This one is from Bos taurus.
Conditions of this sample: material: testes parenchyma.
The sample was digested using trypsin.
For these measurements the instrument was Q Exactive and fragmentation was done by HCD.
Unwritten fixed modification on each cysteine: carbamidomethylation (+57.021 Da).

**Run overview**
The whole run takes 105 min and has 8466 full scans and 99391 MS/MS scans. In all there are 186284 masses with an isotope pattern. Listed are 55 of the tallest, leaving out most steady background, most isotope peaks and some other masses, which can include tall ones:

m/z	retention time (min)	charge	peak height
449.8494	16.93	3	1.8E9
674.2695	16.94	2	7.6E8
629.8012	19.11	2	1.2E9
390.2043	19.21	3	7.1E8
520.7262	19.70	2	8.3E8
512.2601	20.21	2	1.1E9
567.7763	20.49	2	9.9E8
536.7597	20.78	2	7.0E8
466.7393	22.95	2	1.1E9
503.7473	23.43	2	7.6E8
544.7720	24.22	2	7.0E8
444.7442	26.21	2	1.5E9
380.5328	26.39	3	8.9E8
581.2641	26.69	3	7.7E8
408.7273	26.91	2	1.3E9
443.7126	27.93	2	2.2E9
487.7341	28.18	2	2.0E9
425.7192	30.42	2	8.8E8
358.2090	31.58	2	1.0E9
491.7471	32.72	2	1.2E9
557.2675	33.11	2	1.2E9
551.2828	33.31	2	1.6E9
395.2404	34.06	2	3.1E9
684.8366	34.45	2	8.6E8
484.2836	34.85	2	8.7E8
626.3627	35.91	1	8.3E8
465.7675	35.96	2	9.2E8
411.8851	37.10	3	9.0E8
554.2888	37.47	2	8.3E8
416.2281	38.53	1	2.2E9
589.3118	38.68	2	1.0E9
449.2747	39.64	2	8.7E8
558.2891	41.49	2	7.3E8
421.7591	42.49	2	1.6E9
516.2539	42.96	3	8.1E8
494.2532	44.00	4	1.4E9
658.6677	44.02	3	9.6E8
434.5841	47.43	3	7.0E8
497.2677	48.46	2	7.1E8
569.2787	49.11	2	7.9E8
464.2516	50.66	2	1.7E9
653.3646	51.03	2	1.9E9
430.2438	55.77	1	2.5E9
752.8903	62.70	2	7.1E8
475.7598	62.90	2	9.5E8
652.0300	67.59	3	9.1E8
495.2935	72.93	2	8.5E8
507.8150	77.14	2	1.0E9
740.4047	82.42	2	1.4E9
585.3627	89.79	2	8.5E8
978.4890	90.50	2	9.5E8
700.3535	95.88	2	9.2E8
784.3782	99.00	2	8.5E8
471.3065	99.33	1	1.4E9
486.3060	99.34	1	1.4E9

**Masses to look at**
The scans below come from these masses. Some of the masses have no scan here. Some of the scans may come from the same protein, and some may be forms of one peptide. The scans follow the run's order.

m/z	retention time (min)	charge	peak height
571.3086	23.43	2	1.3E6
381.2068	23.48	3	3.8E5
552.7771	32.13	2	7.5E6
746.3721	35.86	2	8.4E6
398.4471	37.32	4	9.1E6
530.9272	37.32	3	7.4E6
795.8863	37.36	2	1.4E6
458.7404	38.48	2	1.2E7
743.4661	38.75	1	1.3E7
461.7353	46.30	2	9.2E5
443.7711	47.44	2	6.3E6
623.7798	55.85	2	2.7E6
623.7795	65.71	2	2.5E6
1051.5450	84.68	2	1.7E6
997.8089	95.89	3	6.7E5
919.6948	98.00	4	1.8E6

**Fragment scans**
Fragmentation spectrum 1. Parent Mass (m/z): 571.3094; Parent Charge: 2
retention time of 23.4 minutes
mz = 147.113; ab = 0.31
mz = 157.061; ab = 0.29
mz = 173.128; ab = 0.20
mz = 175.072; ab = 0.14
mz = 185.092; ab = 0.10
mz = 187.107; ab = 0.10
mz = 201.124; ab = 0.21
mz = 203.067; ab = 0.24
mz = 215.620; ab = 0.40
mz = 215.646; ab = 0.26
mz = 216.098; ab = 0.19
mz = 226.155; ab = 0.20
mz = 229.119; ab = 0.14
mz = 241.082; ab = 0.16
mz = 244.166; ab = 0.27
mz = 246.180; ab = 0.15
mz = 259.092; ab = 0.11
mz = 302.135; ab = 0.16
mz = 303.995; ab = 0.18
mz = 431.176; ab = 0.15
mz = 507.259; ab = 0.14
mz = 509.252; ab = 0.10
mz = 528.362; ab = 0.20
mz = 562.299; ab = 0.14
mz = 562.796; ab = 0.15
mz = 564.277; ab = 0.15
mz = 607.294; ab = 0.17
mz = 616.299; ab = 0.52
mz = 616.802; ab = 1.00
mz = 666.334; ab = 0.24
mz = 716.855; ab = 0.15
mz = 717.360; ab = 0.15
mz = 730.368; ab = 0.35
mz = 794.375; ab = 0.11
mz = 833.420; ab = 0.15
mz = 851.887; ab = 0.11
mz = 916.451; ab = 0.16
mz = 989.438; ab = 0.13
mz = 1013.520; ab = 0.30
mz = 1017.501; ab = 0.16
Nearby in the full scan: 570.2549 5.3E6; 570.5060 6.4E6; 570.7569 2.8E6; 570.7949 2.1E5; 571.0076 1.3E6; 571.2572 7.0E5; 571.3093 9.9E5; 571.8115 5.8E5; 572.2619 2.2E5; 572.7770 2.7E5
Marked peaks: 147.113 [y1+], 246.180 [y2+], 730.368 [y6+], 916.451 [y8+], 1013.520 [y9+], 507.259 [y9++], 226.155 [b2+], 562.299 [precursor-H2O++], 562.796 [precursor-NH3++]
Sequence: KPSVPEEEVK
Confidence: 98%
Source protein: Collagen alpha-1(XIV) chain (COL14A1, E1BA17)

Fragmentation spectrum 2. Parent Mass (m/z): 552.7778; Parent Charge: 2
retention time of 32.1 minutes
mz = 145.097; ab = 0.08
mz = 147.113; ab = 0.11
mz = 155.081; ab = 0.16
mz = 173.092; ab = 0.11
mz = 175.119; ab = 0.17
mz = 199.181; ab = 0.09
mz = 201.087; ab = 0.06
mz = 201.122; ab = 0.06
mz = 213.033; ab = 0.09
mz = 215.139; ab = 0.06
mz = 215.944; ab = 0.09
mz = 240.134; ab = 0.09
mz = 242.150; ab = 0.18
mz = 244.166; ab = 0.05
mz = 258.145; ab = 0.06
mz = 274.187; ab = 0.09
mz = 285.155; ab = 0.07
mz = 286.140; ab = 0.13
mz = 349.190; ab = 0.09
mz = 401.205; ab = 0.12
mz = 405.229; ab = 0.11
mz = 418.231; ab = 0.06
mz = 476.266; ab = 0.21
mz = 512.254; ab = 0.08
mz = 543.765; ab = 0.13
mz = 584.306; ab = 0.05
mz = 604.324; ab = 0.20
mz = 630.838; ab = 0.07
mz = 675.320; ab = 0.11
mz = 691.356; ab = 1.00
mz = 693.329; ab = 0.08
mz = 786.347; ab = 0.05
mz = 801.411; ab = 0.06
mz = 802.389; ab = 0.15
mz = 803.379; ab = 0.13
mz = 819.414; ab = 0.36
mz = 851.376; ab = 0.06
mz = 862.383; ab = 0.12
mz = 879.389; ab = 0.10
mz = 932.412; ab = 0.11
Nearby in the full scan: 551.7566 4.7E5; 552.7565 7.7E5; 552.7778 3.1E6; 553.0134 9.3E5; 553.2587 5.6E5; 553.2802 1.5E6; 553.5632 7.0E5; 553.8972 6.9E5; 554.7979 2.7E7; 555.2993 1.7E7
Marked peaks: 175.119 [y1+], 274.187 [y2+], 405.229 [y3+], 476.266 [y4+], 604.324 [y5+], 691.356 [y6+], 819.414 [y7+], 286.140 [b3+], 801.411 [y7-H2O+], 802.389 [y7-NH3+], 401.205 [y7-H2O++], 258.145 [a3+], 242.150 [int. LQ]
Sequence: GDLQSQAMVR
Confidence: 99%
Source protein: Collagen alpha-1(XIV) chain (COL14A1, E1BA17)

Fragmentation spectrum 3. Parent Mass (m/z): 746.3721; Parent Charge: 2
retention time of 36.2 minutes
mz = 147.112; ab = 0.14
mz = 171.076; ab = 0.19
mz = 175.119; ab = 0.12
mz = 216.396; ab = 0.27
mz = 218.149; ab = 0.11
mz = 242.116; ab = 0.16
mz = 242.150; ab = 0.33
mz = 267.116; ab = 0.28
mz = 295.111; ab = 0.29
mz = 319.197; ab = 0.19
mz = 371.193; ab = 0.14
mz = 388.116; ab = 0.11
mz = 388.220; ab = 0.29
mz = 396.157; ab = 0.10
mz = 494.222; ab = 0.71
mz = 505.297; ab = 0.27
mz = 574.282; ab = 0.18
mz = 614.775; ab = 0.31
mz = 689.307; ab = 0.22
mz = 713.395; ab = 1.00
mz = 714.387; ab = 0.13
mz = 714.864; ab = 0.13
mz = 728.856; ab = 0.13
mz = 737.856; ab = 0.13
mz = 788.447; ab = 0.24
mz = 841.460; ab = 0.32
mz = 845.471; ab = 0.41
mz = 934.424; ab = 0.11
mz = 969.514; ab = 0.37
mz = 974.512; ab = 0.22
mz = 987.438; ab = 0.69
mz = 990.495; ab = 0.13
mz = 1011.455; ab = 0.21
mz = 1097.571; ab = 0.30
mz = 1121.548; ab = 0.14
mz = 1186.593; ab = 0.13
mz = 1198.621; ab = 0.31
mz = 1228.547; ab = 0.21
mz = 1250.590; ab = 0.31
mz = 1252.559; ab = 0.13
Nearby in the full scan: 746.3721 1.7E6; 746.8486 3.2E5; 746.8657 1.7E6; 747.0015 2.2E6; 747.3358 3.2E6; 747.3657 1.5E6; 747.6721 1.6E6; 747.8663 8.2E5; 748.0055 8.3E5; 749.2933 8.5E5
Marked peaks: 147.112 [y1+], 218.149 [y2+], 319.197 [y3+], 505.297 [y5+], 788.447 [y8+], 845.471 [y9+], 974.512 [y10+], 1121.548 [y11+], 1250.590 [y12+], 242.150 [b2+], 371.193 [b3+], 987.438 [b9+], 1186.593 [y12-CH4SO+], 737.856 [precursor-NH3++]
Sequence: LQEM[Oxidation]EGPSVSVTAK
Confidence: 99%
Source protein: Collagen alpha-1(XIV) chain (COL14A1, E1BA17)

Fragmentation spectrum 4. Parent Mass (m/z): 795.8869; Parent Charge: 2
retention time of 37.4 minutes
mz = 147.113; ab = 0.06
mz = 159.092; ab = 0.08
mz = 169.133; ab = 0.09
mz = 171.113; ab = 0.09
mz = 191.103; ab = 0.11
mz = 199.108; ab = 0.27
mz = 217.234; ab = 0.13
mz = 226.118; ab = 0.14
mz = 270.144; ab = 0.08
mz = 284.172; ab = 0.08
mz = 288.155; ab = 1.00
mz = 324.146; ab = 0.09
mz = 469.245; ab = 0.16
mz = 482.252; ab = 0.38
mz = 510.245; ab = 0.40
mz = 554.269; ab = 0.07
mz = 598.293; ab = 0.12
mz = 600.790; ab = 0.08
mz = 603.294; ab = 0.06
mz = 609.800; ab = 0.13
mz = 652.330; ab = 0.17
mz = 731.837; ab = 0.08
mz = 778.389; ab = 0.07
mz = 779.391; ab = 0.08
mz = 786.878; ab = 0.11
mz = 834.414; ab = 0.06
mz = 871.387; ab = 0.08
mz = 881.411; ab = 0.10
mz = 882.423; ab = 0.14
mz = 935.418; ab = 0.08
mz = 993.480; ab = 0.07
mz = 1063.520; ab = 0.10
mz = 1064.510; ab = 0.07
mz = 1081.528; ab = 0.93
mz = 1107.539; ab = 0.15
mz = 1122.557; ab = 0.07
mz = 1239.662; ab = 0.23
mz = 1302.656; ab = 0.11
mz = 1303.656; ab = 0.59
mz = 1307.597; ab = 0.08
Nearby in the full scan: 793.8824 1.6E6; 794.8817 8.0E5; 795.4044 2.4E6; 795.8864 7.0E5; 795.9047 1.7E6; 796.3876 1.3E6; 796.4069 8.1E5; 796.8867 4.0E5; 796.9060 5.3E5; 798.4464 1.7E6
Marked peaks: 147.113 [y1+], 284.172 [y2+], 469.245 [y4+], 598.293 [y5+], 871.387 [y8+], 1081.528 [y10+], 609.800 [y11++], 510.245 [b4+], 993.480 [b9+], 1307.597 [b12+], 1063.520 [y10-H2O+], 1064.510 [y10-NH3+], 600.790 [y11-H2O++], 482.252 [a4+], 786.878 [precursor-H2O++], 159.092 [W immonium]
Sequence: VSWHPLSADEGQHK
Confidence: 99%
Source protein: Collagen alpha-1(XIV) chain (COL14A1, E1BA17)

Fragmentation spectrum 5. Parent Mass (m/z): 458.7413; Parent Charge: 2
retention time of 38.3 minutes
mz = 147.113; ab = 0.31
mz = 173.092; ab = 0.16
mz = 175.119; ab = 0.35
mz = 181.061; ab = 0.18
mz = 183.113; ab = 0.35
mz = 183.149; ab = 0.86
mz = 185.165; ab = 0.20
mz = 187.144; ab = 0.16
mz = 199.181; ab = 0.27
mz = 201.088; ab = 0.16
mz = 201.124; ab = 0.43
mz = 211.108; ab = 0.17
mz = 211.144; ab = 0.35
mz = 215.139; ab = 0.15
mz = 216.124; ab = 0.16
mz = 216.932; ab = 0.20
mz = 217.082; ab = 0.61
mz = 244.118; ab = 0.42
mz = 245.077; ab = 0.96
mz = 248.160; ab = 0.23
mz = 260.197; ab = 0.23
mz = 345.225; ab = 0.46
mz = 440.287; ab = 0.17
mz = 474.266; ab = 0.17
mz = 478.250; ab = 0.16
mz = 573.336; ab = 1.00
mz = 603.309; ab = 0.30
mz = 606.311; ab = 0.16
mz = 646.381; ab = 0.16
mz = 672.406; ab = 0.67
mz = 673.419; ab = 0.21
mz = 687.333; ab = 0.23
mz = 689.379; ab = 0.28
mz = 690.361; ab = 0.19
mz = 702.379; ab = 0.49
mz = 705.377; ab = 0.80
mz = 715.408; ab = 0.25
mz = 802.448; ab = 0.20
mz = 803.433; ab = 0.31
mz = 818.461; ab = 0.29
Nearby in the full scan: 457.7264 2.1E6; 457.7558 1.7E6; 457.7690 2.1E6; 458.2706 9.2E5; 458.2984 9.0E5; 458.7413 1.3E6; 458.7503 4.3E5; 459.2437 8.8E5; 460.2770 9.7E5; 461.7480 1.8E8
Marked peaks: 175.119 [y1+], 345.225 [y3+], 573.336 [y5+], 672.406 [y6+], 245.077 [b2+], 217.082 [a2+]
Sequence: DEVIDAVR
Confidence: 98%
Source protein: Collagen alpha-1(XIV) chain (COL14A1, E1BA17)

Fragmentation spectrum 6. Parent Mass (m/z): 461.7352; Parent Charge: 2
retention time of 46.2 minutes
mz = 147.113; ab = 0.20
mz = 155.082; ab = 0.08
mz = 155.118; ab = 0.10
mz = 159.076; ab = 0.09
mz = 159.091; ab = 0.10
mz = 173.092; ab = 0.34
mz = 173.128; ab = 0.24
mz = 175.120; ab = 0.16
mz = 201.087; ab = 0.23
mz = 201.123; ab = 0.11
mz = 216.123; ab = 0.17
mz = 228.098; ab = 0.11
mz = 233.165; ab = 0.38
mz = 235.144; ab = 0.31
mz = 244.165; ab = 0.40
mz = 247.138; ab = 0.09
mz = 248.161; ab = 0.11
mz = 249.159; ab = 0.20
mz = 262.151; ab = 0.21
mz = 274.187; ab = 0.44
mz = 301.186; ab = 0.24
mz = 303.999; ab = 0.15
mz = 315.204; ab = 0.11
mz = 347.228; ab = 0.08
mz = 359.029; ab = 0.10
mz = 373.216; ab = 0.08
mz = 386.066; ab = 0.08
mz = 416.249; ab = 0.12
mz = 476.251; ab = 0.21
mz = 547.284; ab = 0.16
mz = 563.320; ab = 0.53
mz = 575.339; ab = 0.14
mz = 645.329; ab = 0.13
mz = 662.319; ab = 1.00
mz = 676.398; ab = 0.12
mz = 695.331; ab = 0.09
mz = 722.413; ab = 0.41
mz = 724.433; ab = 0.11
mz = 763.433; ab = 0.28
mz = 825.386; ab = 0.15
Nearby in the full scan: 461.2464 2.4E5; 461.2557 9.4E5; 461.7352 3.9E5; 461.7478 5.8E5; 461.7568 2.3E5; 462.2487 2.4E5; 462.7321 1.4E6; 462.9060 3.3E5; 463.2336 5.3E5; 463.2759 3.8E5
Marked peaks: 476.251 [y4+], 547.284 [y5+], 662.319 [b6+], 233.165 [a2+]
Sequence: FIDATNKN
Confidence: 65%
Source protein: Ankyrin repeat and sterile alpha motif domain-containing protein 1B (ANKS1B, F1MPD8), if the peptide is right

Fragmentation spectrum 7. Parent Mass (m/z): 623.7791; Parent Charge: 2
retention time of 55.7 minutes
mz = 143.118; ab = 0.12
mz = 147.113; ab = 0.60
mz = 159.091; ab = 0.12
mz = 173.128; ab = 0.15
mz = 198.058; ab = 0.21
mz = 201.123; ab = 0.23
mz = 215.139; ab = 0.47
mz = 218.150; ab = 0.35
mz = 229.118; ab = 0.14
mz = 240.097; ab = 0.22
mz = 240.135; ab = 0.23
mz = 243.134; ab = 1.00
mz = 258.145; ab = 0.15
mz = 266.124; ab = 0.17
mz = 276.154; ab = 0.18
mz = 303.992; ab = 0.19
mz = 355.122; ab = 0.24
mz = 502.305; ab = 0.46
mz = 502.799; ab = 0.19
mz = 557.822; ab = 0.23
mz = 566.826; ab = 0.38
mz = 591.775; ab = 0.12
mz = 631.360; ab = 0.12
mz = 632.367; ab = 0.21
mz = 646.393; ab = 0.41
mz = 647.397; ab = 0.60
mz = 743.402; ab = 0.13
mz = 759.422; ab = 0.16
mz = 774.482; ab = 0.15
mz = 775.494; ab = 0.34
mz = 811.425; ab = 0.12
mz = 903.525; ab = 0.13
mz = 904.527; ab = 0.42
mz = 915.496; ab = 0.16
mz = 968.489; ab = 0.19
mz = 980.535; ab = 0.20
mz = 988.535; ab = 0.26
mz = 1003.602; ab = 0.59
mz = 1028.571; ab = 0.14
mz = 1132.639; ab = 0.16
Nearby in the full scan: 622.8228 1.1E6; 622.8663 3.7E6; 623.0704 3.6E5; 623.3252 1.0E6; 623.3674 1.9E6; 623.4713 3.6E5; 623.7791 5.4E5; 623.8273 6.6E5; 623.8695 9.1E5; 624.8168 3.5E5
Marked peaks: 147.113 [y1+], 276.154 [y2+], 968.489 [y8+], 258.145 [y2-H2O+]
Sequence: M[Oxidation]MEM[Oxidation]FGLVEK
Confidence: 60%
Runners-up: MM[Oxidation]EM[Oxidation]FGLVEK (prob. 30%)
Localization is not certain.
Source protein: Collagen alpha-1(XIV) chain (COL14A1, E1BA17)

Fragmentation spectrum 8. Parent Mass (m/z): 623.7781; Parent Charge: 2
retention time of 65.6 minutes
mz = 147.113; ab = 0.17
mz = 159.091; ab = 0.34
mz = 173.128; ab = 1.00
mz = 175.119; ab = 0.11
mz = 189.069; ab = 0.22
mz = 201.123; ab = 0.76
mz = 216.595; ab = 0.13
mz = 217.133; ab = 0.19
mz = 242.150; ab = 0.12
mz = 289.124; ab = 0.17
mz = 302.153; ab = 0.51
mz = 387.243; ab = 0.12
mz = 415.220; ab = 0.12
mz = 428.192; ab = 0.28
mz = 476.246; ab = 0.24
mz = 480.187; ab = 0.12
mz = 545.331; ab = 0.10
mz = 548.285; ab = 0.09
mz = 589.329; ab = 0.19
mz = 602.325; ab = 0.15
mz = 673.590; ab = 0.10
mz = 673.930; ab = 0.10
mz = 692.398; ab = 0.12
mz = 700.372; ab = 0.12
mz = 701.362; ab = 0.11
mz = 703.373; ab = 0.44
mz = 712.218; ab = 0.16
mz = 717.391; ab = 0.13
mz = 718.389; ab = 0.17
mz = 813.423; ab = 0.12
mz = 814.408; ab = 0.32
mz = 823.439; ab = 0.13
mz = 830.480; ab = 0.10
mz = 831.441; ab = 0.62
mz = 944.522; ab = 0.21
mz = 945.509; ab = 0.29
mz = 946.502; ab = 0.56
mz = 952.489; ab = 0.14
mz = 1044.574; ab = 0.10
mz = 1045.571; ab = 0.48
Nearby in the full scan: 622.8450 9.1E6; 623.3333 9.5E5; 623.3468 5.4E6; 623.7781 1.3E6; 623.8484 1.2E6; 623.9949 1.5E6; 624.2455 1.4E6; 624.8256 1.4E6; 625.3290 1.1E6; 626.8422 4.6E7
Marked peaks: 147.113 [y1+], 545.331 [y5+], 692.398 [y6+], 823.439 [y7+], 952.489 [y8+]
Sequence: M[Oxidation]M[Oxidation]EMFGLVEK
Confidence: 90%
Source protein: Collagen alpha-1(XIV) chain (COL14A1, E1BA17)
Further peaks fit a co-eluting peptide: SLVDLQLTNNK (2+, m/z 622.85): 201.123 [b2+], 415.220 [b4+], 476.246 [y4+], 589.329 [y5+], 717.391 [y6+], 830.480 [y7+], 1044.574 [y9+]

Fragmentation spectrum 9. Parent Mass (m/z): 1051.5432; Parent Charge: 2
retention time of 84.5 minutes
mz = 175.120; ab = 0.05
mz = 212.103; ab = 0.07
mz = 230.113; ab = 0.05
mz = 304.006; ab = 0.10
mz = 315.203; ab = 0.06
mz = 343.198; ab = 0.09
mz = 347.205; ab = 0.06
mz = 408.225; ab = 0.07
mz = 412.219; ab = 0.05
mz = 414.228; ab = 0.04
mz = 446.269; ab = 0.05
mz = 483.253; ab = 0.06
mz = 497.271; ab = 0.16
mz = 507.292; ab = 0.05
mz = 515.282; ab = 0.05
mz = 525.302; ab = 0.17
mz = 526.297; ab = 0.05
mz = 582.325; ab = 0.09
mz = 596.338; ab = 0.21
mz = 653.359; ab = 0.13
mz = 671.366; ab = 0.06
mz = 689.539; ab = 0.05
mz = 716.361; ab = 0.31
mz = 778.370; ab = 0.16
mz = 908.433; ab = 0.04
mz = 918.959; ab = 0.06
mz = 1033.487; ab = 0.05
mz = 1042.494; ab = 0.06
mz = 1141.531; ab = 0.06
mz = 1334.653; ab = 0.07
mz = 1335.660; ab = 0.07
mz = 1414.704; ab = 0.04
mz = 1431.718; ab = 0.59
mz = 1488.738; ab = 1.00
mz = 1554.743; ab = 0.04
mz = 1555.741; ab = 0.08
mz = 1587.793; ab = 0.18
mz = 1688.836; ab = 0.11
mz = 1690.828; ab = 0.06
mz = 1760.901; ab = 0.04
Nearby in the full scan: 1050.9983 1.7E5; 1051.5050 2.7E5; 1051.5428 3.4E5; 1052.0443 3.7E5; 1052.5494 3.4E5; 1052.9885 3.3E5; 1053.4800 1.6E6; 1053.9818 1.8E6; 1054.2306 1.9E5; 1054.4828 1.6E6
Marked peaks: 175.120 [y1+], 347.205 [y3+], 446.269 [y4+], 1334.653 [y12+], 1431.718 [y13+], 716.361 [y13++], 1488.738 [y14+], 1587.793 [y15+], 1688.836 [y16+], 230.113 [b3+], 343.198 [b4+], 414.228 [b5+], 515.282 [b6+], 671.366 [b8+], 1414.704 [y13-NH3+], 212.103 [b3-H2O+], 497.271 [b6-H2O+], 596.338 [b7-H2O+], 653.359 [b8-H2O+], 315.203 [a4+], 1335.660 [y12+ 13C]
Sequence: ASALATVGPPTELMTSEVTAR
Confidence: 99%
Source protein: Collagen alpha-1(XIV) chain (COL14A1, E1BA17)

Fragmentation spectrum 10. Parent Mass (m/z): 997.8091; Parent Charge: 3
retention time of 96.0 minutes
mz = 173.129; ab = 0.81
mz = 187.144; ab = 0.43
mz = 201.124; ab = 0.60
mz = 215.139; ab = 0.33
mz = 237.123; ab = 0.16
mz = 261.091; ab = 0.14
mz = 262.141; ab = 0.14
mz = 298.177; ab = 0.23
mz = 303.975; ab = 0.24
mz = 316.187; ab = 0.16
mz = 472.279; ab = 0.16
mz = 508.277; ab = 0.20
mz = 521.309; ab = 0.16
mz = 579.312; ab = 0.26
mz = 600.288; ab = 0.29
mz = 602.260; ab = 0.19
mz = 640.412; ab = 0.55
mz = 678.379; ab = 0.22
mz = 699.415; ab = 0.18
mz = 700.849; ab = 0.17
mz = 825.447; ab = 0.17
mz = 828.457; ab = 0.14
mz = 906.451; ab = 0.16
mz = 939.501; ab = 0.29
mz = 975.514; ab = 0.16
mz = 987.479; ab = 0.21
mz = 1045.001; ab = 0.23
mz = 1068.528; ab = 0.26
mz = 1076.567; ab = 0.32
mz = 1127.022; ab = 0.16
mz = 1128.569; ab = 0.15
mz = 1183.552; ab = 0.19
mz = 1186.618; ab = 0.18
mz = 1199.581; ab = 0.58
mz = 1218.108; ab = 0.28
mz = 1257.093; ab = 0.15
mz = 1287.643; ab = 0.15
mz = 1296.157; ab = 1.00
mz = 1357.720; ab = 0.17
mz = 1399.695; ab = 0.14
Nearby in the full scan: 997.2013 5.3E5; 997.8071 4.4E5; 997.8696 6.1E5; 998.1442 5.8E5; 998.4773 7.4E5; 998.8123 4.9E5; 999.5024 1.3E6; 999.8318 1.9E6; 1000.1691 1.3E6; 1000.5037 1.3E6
Marked peaks: 699.415 [y6+], 828.457 [y7+], 975.514 [y8+], 1076.567 [y9+], 987.479 [y17++], 1045.001 [y18++], 1183.552 [y20++], 1257.093 [y21++], 215.139 [b2+], 316.187 [b3+], 579.312 [y10-H2O++], 298.177 [b3-H2O+], 187.144 [a2+]
Sequence: TLTYFNYDYSGDFQTVTFEGPEIRK
Confidence: 90%
Source protein: Collagen alpha-1(XIV) chain (COL14A1, E1BA17)

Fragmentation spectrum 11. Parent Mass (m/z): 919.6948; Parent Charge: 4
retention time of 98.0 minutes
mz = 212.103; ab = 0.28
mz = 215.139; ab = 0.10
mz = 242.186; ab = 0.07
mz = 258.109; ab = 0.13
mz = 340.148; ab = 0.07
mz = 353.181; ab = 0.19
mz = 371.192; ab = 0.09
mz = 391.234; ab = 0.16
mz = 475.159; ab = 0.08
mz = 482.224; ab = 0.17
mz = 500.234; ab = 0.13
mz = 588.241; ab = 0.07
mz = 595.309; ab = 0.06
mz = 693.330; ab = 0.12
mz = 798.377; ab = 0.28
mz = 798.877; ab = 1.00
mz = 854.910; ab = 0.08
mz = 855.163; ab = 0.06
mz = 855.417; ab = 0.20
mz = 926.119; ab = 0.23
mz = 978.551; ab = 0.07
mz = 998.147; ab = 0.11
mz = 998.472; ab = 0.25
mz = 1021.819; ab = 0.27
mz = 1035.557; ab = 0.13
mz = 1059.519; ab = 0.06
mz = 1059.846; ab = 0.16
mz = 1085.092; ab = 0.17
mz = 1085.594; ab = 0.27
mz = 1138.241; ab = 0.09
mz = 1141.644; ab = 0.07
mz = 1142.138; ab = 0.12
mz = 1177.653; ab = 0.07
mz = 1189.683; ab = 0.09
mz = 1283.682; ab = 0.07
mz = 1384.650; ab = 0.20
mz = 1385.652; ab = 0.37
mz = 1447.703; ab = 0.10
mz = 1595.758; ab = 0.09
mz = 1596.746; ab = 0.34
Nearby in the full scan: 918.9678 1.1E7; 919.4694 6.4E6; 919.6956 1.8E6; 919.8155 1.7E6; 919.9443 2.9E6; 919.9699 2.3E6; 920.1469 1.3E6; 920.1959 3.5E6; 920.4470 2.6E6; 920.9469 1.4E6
Marked peaks: 855.417 [y22+++], 926.119 [y24+++], 998.147 [y26+++], 1021.819 [y27+++], 1059.519 [y28+++], 371.192 [b3+], 500.234 [b4+], 1283.682 [y11-H2O+], 353.181 [b3-H2O+], 482.224 [b4-H2O+], 595.309 [b5-H2O+], 215.139 [a2+], 1059.846 [y28+++ 13C]
Sequence: ELQEIASEPDSTHVYNVAEFDLM[Oxidation]HTVVESLTR
Confidence: 60%
Source protein: Collagen alpha-1(XIV) chain (COL14A1, E1BA17), if the peptide is right

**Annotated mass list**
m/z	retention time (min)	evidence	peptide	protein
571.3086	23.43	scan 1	KPSVPEEEVK	COL14A1
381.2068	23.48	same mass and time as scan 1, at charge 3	KPSVPEEEVK	COL14A1
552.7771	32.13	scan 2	GDLQSQAMVR	COL14A1
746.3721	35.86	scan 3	LQEM[Oxidation]EGPSVSVTAK	COL14A1
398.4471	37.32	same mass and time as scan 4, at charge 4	VSWHPLSADEGQHK	COL14A1
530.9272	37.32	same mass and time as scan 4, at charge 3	VSWHPLSADEGQHK	COL14A1
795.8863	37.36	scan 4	VSWHPLSADEGQHK	COL14A1
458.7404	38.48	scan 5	DEVIDAVR	COL14A1
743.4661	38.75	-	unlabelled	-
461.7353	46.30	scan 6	FIDATNKN (uncertain)	ANKS1B, if the peptide is right
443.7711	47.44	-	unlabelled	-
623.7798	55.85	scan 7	M[Oxidation]MEM[Oxidation]FGLVEK (site uncertain)	COL14A1
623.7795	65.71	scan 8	M[Oxidation]M[Oxidation]EMFGLVEK	COL14A1
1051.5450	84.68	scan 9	ASALATVGPPTELMTSEVTAR	COL14A1
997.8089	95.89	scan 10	TLTYFNYDYSGDFQTVTFEGPEIRK	COL14A1
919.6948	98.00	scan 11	ELQEIASEPDSTHVYNVAEFDLM[Oxidation]HTVVESLTR (uncertain)	COL14A1, if the peptide is right

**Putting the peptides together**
- Scans 1, 2, 3, 4, 5, 7, 8, 9 and 10: 8 peptides of Collagen alpha-1(XIV) chain (COL14A1, E1BA17). These scans cover residues 147-156, 227-234, 355-375, 650-663, 1000-1013, 1241-1250, 1336-1360 and 1617-1626 of its 1789 residues. Scan 11 may belong here too.